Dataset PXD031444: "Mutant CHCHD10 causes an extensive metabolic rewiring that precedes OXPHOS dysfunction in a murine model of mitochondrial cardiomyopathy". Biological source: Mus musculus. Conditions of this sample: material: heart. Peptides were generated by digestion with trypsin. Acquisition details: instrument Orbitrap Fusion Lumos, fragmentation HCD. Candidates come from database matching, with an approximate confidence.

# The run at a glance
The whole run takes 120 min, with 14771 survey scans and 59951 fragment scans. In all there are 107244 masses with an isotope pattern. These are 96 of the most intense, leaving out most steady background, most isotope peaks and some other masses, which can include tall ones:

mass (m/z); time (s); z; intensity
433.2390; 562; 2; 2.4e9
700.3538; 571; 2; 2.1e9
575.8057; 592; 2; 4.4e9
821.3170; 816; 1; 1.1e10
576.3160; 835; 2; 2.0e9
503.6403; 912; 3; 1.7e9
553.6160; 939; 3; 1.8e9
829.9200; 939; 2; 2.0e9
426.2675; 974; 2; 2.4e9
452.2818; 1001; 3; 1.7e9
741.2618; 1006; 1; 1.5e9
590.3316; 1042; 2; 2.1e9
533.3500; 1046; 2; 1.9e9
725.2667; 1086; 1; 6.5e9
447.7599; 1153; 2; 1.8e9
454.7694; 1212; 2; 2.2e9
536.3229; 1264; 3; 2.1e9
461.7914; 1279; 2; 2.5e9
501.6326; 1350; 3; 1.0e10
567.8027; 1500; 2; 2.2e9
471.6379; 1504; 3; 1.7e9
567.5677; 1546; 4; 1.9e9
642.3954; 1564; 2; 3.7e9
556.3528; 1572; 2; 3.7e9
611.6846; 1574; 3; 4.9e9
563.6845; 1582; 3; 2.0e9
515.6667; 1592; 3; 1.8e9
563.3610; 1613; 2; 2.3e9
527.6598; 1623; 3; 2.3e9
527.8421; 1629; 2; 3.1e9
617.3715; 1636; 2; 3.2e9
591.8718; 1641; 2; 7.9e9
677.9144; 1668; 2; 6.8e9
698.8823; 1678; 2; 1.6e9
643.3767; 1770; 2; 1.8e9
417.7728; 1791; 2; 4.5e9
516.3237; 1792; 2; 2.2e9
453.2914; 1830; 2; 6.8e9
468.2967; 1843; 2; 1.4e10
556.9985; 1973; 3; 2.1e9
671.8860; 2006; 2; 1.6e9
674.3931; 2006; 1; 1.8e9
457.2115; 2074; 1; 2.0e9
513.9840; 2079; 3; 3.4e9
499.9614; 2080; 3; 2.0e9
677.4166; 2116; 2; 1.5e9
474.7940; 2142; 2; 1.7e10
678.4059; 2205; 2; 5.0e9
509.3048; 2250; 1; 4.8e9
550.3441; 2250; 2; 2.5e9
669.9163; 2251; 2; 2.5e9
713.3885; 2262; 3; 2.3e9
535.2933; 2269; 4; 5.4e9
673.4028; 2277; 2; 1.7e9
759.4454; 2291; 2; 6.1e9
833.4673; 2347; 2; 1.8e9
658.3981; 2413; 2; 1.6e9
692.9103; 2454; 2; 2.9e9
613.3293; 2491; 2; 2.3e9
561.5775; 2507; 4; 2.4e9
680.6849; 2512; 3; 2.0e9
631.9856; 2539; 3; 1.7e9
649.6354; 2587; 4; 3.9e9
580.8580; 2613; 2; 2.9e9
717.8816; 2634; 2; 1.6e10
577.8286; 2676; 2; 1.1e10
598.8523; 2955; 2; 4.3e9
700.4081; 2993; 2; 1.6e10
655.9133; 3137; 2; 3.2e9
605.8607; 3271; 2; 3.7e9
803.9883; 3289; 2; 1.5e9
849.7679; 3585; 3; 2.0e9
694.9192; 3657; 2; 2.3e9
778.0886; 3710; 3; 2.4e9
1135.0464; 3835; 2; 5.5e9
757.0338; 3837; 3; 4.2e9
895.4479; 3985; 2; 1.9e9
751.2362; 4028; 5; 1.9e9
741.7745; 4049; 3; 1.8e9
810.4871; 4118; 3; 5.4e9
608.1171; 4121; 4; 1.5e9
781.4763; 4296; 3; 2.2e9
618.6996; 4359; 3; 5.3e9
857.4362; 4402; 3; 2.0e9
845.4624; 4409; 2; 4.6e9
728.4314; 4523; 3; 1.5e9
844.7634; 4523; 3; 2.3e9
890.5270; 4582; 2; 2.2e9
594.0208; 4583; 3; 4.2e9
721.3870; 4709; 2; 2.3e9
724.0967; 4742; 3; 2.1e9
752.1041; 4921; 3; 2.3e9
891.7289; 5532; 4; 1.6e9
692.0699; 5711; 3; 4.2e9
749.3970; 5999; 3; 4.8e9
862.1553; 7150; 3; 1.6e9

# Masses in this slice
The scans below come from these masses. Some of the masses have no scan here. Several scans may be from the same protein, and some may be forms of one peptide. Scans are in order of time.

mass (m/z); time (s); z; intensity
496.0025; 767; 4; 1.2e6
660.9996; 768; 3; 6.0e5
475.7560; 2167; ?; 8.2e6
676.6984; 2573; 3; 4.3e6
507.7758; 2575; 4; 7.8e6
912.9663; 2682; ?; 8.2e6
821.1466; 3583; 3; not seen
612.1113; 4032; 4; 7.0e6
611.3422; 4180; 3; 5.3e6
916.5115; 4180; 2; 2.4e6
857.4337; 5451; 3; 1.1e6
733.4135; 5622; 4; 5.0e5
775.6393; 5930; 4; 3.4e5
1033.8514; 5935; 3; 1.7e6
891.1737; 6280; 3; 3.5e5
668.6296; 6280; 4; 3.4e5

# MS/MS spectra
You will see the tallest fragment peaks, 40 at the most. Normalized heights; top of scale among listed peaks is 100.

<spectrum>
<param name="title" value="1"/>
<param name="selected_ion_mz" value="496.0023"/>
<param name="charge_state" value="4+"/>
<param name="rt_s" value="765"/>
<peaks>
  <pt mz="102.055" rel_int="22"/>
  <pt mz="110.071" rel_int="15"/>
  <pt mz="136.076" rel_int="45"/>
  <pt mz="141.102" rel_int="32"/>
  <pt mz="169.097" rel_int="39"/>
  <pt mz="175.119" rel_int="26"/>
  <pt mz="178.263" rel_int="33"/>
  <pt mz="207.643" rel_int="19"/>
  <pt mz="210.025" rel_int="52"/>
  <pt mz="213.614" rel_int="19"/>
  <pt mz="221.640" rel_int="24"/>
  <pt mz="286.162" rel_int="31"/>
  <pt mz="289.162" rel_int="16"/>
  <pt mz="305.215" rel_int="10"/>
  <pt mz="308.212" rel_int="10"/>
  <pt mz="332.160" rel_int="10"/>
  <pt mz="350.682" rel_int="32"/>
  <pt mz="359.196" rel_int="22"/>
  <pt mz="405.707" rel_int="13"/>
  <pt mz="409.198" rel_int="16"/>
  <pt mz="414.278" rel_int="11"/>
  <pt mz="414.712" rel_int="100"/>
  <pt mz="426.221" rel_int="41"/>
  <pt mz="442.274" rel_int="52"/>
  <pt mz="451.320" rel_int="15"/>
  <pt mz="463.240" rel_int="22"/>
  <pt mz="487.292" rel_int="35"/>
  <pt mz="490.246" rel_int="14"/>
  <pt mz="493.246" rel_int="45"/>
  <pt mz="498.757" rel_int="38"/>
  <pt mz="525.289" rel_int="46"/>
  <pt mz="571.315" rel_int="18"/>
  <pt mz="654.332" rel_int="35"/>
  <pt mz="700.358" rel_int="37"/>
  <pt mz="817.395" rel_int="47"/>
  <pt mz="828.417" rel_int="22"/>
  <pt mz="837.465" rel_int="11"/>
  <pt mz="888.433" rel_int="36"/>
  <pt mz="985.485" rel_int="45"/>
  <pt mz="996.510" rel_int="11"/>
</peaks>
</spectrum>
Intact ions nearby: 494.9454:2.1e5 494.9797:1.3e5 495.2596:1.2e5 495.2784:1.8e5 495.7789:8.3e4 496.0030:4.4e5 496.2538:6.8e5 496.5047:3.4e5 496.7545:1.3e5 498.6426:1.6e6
Sequence: (tmtpro)-HEEQPAPAYEVHNR (confident, 99%)
Fragment assignments:
102.055,imm. E
110.071,imm. H
136.076,imm. Y
141.102,internal-PA-CO
169.097,internal-PA
175.119,y1
213.614,y3++
221.640,b1++
286.162,b2++
289.162,y2
305.215,cleaved tag
332.160,internal-PAY
350.682,b3++
405.707,b4-H2O++
409.198,y6++
414.278,a1
414.712,b4++
426.221,y3
442.274,b1
463.240,b5++
490.246,b6-NH3++
493.246,y8++
498.757,b6++
525.289,y4
571.315,b2
654.332,y5
700.358,b3
817.395,y6
828.417,b4
888.433,y7
985.485,y8
996.510,b6

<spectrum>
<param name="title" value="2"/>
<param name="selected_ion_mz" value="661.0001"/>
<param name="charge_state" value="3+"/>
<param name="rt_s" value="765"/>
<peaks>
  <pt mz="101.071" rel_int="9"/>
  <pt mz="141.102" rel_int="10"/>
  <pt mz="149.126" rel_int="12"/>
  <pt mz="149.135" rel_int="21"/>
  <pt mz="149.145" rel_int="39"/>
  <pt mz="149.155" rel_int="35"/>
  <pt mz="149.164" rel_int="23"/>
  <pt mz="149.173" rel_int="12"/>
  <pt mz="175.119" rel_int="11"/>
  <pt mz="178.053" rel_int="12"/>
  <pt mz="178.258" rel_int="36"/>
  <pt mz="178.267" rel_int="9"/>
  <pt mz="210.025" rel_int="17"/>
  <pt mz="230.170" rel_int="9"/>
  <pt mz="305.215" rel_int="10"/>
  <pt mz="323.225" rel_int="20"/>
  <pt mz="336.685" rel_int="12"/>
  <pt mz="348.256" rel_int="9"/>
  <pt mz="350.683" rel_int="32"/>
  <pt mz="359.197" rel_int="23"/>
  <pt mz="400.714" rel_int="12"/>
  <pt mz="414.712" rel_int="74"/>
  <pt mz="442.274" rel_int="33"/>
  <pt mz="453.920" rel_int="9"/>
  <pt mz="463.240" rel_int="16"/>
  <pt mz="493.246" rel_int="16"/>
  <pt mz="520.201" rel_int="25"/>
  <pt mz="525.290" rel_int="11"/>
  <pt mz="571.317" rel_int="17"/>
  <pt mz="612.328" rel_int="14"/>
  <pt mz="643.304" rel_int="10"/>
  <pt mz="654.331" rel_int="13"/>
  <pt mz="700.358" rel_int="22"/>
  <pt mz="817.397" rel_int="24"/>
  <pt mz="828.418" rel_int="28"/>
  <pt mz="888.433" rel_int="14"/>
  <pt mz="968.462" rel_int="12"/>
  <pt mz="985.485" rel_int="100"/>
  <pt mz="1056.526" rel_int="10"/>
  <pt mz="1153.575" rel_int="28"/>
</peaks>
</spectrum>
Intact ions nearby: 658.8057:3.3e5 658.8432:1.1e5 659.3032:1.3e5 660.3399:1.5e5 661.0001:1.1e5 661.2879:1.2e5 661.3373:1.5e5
Same neutral mass as scan 1, in a different charge state and at about the same time. Recurring here: that scan's b5++, y1, y4, y5, y6, y7, y8 and y8++.
Sequence: (tmtpro)-HEEQPAPAYEVHNR (confident, 99%)
Fragment assignments:
101.071,imm. Q
175.119,y1
305.215,cleaved tag
350.683,b3++
414.712,b4++
442.274,b1
463.240,b5++
493.246,y8++
525.290,y4
571.317,b2
654.331,y5
700.358,b3
817.397,y6
828.418,b4
888.433,y7
968.462,y8-NH3
985.485,y8
1056.526,y9
1153.575,y10

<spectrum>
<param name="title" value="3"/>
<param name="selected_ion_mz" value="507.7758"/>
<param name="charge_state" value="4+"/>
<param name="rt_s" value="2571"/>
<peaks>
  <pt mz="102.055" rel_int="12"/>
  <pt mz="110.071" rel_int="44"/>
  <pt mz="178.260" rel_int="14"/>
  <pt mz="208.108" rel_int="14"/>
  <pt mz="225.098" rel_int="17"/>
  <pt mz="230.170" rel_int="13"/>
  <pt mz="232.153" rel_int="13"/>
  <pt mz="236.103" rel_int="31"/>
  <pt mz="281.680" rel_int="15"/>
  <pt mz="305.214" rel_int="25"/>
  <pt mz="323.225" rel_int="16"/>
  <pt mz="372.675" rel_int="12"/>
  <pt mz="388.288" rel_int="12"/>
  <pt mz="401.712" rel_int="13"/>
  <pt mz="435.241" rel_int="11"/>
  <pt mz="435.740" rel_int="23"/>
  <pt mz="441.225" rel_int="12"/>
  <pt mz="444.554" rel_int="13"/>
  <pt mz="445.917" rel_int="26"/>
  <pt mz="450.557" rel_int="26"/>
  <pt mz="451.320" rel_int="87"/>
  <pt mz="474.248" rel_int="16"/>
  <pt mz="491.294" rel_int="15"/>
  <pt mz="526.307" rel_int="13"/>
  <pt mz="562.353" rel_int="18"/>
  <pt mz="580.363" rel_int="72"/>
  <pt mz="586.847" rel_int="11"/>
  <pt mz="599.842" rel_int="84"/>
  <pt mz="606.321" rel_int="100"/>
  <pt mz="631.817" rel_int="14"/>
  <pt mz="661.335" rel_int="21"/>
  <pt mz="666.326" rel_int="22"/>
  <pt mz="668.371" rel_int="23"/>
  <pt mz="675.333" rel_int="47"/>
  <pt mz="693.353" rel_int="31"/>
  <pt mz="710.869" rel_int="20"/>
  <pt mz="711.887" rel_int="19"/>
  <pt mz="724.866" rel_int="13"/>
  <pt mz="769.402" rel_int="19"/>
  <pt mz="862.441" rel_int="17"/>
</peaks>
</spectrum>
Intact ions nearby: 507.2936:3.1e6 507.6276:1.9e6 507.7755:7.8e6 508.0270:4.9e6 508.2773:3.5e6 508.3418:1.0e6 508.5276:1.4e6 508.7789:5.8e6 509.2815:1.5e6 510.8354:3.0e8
Sequence: (tmtpro)-WDSHFRESVEK(tmtpro) (confident, 99%)
Fragment assignments:
102.055,imm. E
110.071,imm. H
225.098,internal-SH
281.680,y2-H2O++
305.214,cleaved tag
445.917,y8+++
450.557,b8+++
451.320,y1
491.294,b1
526.307,y6++
562.353,y2-H2O
580.363,y2
599.842,y7++
606.321,b2
631.817,b7++
666.326,b8-H2O++
668.371,y8++
675.333,b8++
693.353,b3
711.887,y9++
724.866,b9++
769.402,y10++

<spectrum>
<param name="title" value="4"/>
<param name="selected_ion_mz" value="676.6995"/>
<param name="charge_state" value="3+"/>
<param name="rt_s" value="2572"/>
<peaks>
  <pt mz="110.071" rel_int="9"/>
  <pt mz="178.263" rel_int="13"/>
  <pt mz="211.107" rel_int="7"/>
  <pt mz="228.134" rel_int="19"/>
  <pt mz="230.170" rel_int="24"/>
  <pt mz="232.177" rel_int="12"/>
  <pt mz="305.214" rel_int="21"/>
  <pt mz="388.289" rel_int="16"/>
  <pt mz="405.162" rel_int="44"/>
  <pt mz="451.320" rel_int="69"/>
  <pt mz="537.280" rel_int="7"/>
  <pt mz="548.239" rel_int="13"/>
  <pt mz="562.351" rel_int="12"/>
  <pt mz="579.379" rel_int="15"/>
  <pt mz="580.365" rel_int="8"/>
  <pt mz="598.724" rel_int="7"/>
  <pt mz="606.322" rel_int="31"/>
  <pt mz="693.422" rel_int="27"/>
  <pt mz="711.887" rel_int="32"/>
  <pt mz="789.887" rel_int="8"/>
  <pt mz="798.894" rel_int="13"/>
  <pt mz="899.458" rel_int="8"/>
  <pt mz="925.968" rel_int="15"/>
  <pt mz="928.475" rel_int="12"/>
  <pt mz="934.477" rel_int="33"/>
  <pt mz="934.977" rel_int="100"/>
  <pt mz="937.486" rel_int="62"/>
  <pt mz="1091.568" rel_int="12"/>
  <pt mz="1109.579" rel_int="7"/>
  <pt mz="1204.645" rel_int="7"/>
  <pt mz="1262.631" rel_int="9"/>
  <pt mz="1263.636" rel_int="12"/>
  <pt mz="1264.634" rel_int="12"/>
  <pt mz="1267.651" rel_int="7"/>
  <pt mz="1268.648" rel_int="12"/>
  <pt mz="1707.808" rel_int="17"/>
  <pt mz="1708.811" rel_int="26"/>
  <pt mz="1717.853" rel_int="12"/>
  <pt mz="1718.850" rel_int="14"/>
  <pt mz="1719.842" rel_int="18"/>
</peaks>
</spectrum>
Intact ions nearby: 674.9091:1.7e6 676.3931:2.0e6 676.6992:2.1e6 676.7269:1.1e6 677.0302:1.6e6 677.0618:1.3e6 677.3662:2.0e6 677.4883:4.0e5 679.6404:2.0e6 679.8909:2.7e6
Same neutral mass as scan 3, at another charge and at about the same time. Recurring here: that scan's b2, y1, y2 and y9++.
Sequence: (tmtpro)-WDSHFRESVEK(tmtpro) (fairly confident, 90%)
Fragment assignments:
110.071,imm. H
305.214,cleaved tag
451.320,y1
562.351,y2-H2O
580.365,y2
606.322,b2
711.887,y9++
1262.631,b7
1263.636,b7 13C
1264.634,b7 13C2

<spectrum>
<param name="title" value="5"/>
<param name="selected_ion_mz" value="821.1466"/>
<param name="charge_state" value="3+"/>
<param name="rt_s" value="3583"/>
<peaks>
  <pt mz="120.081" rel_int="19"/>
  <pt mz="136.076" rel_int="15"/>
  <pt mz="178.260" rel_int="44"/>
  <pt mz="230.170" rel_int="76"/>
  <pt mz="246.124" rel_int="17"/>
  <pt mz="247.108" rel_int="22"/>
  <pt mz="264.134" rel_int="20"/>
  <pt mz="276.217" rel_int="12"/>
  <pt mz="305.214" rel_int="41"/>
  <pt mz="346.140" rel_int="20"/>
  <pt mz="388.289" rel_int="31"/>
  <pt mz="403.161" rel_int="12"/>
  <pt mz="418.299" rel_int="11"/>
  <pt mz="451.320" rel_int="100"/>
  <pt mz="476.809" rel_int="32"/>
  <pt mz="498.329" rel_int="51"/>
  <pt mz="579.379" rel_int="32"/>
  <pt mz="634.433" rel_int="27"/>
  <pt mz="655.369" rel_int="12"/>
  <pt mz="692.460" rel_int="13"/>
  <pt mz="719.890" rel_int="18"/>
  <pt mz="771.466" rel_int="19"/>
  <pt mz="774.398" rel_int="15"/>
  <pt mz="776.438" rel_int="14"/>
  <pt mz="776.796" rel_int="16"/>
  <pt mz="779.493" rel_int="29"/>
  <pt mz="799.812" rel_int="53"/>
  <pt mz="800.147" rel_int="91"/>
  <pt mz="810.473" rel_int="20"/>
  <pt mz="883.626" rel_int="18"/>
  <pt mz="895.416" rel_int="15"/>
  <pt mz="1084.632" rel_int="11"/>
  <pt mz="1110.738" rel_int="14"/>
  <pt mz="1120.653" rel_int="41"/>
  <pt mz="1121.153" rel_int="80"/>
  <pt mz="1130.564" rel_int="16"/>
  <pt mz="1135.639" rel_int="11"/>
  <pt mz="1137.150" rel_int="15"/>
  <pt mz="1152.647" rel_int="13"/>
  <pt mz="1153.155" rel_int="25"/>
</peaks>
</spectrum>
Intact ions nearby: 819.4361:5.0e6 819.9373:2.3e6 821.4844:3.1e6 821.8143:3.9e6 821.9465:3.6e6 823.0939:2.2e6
Sequence: (tmtpro)-M(ox)EEQGLADASLLK(tmtpro)K(tmtpro) (fairly confident, 90%)
Fragment assignments:
305.214,cleaved tag
451.320,y1
634.433,y6++
774.398,b4-CH4SO
799.812,precursor-CH4SO+++
800.147,precursor-CH4SO+++ 13C
883.626,y2
895.416,b5
1130.564,b8-CH4SO

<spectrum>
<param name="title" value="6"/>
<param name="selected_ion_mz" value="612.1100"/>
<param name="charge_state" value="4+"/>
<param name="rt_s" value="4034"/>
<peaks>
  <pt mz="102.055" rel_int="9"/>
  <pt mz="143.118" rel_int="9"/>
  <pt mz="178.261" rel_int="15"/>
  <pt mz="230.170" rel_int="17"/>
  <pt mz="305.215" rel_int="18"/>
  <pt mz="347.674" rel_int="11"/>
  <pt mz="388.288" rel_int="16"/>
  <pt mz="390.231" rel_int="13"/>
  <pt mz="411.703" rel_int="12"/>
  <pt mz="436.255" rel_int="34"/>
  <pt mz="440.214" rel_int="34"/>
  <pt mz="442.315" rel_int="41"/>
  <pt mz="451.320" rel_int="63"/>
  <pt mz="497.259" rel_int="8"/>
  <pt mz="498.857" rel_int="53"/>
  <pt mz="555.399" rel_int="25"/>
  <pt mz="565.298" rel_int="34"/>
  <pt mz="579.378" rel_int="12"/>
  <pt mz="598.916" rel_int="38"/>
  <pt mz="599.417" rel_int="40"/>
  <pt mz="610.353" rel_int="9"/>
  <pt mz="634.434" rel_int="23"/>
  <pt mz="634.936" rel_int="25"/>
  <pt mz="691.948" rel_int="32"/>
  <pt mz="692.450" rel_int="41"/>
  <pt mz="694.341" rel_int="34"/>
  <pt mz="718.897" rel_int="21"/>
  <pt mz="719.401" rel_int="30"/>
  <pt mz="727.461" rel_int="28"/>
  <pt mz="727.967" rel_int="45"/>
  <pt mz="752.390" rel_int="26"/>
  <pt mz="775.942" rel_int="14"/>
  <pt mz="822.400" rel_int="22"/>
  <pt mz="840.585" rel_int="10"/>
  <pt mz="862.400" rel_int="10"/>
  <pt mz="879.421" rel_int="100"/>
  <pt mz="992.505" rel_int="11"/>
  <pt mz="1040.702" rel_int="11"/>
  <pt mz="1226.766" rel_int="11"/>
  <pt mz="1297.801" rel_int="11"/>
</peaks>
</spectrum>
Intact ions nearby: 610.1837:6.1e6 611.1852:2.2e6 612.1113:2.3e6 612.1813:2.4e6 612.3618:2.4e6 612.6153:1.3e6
Against scan 5, this peptide measures about 16.01 Da lighter. Recurring here: scan 5's y1 and y6++. Shifted by that mass: scan 5's b5 to 879.421.
Sequence: (tmtpro)-MEEQGLADASLLK(tmtpro)K(tmtpro) (confident, 99%)
Fragment assignments:
102.055,imm. E
305.215,cleaved tag
436.255,b1
442.315,y2++
451.320,y1
498.857,y3++
555.399,y4++
565.298,b2
598.916,y5++
599.417,y5++ 13C
634.434,y6++
634.936,y6++ 13C
691.948,y7++
692.450,y7++ 13C
694.341,b3
727.461,y8++
727.967,y8++ 13C
822.400,b4
862.400,b5-NH3
879.421,b5
992.505,b6

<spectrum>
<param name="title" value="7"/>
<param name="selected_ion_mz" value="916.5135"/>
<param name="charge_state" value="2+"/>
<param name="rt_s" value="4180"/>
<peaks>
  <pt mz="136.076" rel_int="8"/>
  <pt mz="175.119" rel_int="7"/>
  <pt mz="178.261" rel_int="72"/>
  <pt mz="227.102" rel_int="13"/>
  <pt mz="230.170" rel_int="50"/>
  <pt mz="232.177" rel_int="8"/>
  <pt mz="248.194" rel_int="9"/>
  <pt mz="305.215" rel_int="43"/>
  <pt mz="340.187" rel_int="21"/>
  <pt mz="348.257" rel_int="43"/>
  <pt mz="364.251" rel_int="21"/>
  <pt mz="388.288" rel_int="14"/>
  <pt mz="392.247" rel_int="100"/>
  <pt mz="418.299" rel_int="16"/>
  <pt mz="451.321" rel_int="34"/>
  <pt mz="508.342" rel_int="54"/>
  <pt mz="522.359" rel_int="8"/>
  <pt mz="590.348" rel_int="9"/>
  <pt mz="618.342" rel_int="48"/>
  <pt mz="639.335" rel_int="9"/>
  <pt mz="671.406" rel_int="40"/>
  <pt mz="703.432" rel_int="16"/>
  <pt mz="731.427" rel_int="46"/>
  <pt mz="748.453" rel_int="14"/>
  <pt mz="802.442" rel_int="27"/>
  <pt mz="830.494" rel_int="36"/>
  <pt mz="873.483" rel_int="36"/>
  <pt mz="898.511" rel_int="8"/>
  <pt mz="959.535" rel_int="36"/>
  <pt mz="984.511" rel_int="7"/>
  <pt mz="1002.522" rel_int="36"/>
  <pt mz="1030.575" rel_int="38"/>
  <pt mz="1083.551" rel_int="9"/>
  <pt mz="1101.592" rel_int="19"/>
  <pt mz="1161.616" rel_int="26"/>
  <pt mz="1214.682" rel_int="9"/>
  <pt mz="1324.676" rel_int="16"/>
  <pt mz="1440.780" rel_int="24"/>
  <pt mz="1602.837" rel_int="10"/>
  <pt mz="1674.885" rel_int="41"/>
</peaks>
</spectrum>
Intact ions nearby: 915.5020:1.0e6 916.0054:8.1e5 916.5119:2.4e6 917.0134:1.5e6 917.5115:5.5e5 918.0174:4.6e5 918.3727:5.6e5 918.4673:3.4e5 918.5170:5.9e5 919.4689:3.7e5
Sequence: (tmtpro)-SPELVEAMYGK(tmtpro) (confident, 99%)
Fragment assignments:
136.076,imm. Y
227.102,internal-PE
305.215,cleaved tag
340.187,internal-PEL
364.251,a1
392.247,b1
451.321,y1
508.342,y2
590.348,a3
618.342,b3
639.335,internal-PELVEA
671.406,y3
703.432,a4
731.427,b4
802.442,y4
830.494,b5
873.483,y5
959.535,b6
984.511,y6-H2O
1002.522,y6
1030.575,b7
1101.592,y7
1161.616,b8
1214.682,y8
1324.676,b9
1440.780,y10

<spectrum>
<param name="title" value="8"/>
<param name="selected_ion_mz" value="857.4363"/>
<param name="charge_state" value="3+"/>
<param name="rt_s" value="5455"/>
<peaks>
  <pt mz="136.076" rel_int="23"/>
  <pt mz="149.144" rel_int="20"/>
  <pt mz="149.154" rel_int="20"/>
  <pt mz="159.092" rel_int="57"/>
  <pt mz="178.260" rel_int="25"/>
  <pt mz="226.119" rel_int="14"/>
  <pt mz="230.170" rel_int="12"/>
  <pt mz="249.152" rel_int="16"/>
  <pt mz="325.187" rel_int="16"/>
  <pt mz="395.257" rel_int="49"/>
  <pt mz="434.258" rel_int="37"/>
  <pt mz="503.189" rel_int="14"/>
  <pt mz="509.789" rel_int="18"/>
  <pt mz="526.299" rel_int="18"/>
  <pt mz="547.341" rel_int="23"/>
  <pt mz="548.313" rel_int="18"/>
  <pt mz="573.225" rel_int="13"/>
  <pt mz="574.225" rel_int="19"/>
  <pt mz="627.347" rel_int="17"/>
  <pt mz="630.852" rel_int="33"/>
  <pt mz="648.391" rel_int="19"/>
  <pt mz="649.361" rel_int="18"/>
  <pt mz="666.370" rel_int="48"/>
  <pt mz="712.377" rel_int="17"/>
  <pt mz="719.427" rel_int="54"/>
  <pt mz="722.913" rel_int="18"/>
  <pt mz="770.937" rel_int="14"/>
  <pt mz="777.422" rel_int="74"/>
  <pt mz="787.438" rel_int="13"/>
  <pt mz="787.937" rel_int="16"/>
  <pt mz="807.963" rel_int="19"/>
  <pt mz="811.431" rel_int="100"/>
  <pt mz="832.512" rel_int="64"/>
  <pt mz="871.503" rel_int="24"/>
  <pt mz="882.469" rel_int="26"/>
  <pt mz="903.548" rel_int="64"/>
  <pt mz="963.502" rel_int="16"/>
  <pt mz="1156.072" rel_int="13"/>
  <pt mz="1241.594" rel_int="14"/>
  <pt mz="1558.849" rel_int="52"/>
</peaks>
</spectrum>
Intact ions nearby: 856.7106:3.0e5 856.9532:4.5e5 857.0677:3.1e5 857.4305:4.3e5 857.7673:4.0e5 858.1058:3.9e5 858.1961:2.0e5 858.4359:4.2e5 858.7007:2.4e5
Sequence: (tmtpro)-GWTQWYDLTEDGTRPQVIT (fairly confident, 90%)
Fragment assignments:
136.076,imm. Y
159.092,imm. W
325.187,internal-PQV
548.313,b2
649.361,b3
777.422,b4
871.503,y8
963.502,b5
1241.594,b7

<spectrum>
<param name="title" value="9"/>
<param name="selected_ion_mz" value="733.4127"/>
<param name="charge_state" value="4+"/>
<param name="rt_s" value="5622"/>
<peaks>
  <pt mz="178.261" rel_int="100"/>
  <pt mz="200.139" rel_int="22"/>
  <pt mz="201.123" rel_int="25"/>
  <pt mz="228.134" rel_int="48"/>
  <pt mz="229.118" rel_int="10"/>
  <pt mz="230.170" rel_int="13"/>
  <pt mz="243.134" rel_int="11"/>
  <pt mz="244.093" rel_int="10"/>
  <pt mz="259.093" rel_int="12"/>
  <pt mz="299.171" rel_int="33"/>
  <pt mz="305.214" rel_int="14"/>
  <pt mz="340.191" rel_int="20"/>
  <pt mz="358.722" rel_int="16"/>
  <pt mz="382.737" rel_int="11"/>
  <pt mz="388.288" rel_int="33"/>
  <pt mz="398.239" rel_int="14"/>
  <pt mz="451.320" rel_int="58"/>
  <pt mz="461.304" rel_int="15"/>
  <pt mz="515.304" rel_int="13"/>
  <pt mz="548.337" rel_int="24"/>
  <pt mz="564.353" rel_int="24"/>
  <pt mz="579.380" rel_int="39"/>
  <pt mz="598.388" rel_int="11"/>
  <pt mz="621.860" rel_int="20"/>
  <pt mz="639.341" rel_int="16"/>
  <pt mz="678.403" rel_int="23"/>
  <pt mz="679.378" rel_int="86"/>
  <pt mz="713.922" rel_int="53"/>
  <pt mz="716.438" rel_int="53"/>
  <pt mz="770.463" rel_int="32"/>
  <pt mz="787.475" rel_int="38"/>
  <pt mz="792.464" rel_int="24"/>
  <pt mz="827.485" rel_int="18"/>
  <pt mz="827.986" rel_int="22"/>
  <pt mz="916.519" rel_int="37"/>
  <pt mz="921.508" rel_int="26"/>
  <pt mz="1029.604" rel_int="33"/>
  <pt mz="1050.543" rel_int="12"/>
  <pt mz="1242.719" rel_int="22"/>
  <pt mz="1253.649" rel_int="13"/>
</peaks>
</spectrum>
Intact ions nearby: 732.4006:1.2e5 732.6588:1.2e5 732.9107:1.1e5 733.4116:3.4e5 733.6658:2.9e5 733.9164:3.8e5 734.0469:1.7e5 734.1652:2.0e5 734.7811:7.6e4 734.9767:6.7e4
Sequence: MK(tmtpro)DLEENLNIAINVIEAHQK(tmtpro) (confident, 99%)
Fragment assignments:
200.139,internal-NL-CO
201.123,internal-DL-CO
228.134,internal-NL
229.118,internal-DL
243.134,internal-LE
244.093,internal-EN
259.093,internal-EE
299.171,internal-NIA
305.214,cleaved tag
340.191,b3++
358.722,y3++
398.239,internal-AINV
451.320,y1
515.304,y6++
548.337,internal-K(tmtpro)D
564.353,b2
579.380,y2
621.860,y8++
639.341,b8++
678.403,y9++
679.378,b3
713.922,y10++
716.438,y3
770.463,y11++
787.475,y4
792.464,b4
827.485,y12++
827.986,y12++ 13C
916.519,y5
921.508,b5
1029.604,y6
1050.543,b6
1242.719,y8

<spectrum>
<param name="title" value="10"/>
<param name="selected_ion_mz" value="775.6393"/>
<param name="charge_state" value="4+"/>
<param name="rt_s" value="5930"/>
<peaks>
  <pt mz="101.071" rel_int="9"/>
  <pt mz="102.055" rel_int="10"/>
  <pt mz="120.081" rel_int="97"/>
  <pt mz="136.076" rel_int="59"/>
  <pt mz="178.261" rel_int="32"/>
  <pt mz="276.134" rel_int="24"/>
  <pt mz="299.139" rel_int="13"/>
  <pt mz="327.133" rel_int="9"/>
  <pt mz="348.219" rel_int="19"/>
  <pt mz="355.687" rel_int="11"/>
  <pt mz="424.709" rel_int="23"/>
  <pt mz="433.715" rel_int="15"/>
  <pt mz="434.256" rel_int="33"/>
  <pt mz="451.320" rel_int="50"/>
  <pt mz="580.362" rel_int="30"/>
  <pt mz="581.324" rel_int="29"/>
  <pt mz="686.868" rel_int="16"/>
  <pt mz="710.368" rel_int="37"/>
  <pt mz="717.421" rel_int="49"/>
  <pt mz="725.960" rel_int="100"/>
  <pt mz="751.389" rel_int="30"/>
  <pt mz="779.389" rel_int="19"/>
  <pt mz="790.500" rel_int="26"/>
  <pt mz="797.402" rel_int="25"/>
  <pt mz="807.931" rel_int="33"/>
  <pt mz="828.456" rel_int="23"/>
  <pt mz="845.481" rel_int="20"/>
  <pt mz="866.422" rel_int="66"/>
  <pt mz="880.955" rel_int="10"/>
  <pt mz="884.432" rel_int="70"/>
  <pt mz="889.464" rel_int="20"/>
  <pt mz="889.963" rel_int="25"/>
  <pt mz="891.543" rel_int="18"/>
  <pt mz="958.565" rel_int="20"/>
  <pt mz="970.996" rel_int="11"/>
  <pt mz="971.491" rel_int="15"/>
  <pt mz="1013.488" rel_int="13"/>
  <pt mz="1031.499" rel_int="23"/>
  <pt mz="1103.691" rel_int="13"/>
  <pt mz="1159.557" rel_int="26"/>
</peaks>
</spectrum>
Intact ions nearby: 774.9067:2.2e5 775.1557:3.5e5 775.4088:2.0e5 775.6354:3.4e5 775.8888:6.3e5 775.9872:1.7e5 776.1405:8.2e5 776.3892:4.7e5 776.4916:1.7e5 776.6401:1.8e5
Sequence: (tmtpro)-EFESSFQYYLENNWLQHEK(tmtpro) (confident, 99%)
Fragment assignments:
101.071,imm. Q
102.055,imm. E
120.081,imm. F
136.076,imm. Y
276.134,internal-FQ
299.139,internal-YY-CO
327.133,internal-YY
434.256,b1
451.320,y1
580.362,y2
581.324,b2
686.868,y8++
710.368,b3
717.421,y3
751.389,y9++
779.389,b4-H2O
797.402,b4
807.931,y10++
828.456,y4-NH3
845.481,y4
866.422,b5-H2O
880.955,y11-NH3++
884.432,b5
889.464,y11++
889.963,y11++ 13C
958.565,y5
970.996,y12++
971.491,y12++ 13C
1013.488,b6-H2O
1031.499,b6
1159.557,b7

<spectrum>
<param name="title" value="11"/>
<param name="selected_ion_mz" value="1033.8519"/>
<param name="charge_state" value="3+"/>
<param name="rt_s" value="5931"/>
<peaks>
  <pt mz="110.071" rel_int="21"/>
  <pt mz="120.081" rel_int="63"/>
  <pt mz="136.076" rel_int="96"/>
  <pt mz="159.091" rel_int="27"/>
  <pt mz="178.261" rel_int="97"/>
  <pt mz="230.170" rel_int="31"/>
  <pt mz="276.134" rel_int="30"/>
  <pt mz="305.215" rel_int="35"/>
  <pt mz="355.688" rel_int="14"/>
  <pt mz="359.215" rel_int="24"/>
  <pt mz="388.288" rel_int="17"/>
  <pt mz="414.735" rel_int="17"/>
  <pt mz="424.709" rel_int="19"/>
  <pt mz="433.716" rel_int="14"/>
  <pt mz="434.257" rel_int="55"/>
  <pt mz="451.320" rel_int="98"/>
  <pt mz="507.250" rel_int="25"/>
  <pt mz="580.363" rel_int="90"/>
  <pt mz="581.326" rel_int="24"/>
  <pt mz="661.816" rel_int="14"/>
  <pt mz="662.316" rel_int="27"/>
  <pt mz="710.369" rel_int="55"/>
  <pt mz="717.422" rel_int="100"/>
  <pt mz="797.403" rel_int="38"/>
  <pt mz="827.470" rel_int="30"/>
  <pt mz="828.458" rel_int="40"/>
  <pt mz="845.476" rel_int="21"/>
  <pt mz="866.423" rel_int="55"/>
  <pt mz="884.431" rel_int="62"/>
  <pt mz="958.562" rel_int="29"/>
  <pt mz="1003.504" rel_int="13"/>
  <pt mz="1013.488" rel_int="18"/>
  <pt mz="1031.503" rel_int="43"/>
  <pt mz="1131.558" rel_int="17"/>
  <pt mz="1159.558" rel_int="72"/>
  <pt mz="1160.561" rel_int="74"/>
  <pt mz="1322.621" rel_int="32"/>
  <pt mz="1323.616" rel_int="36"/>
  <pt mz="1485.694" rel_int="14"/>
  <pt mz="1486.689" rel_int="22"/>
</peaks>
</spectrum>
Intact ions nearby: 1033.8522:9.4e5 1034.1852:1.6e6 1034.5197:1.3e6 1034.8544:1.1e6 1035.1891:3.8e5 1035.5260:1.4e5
The same neutral mass as scan 10, at another charge and at about the same time. The peaks in common include scan 10's b5, b6, b7, y1, y2, y3, y4 and y5.
Sequence: (tmtpro)-EFESSFQYYLENNWLQHEK(tmtpro) (confident, 99%)
Fragment assignments:
110.071,imm. H
120.081,imm. F
136.076,imm. Y
159.091,imm. W
276.134,internal-FQ
305.215,cleaved tag
359.215,y3++
414.735,y4-NH3++
434.257,b1
451.320,y1
580.363,y2
581.326,b2
710.369,b3
717.422,y3
797.403,b4
827.470,y4-H2O
828.458,y4-NH3
845.476,y4
866.423,b5-H2O
884.431,b5
958.562,y5
1003.504,a6
1013.488,b6-H2O
1031.503,b6
1131.558,a7
1159.558,b7
1160.561,b7 13C
1322.621,b8
1323.616,b8 13C
1485.694,b9
1486.689,b9 13C

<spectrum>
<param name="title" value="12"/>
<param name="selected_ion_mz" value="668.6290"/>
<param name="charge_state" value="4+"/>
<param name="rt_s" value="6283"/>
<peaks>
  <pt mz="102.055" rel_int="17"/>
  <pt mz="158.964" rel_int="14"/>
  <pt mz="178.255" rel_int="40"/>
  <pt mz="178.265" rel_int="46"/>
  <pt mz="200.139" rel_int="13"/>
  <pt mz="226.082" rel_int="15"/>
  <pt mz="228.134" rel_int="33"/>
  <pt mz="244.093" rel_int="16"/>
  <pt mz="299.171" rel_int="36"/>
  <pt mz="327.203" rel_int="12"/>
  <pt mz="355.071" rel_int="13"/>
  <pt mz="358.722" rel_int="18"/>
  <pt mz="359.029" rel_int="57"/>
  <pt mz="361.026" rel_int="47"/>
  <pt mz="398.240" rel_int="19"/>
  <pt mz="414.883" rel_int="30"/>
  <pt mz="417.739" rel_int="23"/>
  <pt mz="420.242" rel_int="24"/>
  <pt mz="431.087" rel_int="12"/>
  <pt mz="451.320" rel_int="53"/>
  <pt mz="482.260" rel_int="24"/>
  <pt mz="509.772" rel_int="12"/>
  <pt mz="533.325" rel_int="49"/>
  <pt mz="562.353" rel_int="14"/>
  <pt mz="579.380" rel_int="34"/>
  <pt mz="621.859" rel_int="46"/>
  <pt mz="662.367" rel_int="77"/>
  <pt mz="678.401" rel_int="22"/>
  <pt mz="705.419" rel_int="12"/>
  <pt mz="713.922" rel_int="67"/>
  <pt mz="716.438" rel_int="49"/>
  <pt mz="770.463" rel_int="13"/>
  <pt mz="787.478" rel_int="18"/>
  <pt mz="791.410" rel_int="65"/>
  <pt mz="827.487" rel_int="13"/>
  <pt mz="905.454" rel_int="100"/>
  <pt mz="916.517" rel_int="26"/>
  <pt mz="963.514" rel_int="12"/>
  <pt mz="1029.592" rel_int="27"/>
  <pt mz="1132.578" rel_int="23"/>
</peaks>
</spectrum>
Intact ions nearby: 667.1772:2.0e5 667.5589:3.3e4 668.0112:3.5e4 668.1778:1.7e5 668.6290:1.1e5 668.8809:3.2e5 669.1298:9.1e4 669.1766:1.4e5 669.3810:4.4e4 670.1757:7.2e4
Against scan 9, this peptide measures about 259.13 Da lighter. Shared peaks include scan 9's y4, y5, y6, y8++, y9++, y10++, y11++ and y12++. Shifted by that mass: that scan's b3 to 420.242 (b1 here), b4 to 533.325 (b2 here), b5 to 662.367 (b3 here), b6 to 791.410 (b4 here).
Sequence: (tmtpro)-DLEENLNIAINVIEAHQK(tmtpro) (confident, 99%)
Fragment assignments:
102.055,imm. E
200.139,internal-NL-CO
226.082,internal-EN-H2O
228.134,internal-NL
244.093,internal-EN
299.171,internal-NIA
327.203,internal-INV
358.722,y3++
398.240,internal-AINV
420.242,b1
451.320,y1
533.325,b2
562.353,y2-NH3
579.380,y2
621.859,y8++
662.367,b3
678.401,y9++
713.922,y10++
716.438,y3
770.463,y11++
787.478,y4
791.410,b4
827.487,y12++
905.454,b5
916.517,y5
1029.592,y6
1132.578,b7

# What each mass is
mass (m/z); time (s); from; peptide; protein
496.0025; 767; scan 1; (tmtpro)-HEEQPAPAYEVHNR; Tjp1
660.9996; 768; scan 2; (tmtpro)-HEEQPAPAYEVHNR; Tjp1
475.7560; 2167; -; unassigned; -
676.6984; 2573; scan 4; (tmtpro)-WDSHFRESVEK(tmtpro); Immt
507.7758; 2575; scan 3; (tmtpro)-WDSHFRESVEK(tmtpro); Immt
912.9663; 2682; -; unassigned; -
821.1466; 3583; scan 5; (tmtpro)-M(ox)EEQGLADASLLK(tmtpro)K(tmtpro); Atxn10
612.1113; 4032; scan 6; (tmtpro)-MEEQGLADASLLK(tmtpro)K(tmtpro); Atxn10
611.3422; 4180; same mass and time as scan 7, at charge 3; (tmtpro)-SPELVEAMYGK(tmtpro); Atxn10
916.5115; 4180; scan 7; (tmtpro)-SPELVEAMYGK(tmtpro); Atxn10
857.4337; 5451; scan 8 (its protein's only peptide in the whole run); (tmtpro)-GWTQWYDLTEDGTRPQVIT; Esyt2 (rests on one peptide)
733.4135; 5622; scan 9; MK(tmtpro)DLEENLNIAINVIEAHQK(tmtpro); Atxn10
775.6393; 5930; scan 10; (tmtpro)-EFESSFQYYLENNWLQHEK(tmtpro); Dap3
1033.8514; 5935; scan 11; (tmtpro)-EFESSFQYYLENNWLQHEK(tmtpro); Dap3
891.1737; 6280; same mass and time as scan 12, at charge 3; (tmtpro)-DLEENLNIAINVIEAHQK(tmtpro); Atxn10
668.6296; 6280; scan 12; (tmtpro)-DLEENLNIAINVIEAHQK(tmtpro); Atxn10

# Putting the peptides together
- Scans 5, 6, 7, 9 and 12: 4 peptides of Ataxin-10 (Atxn10, P28658). These scans cover residues 190-209, 227-237 and 439-452 of its 475 residues.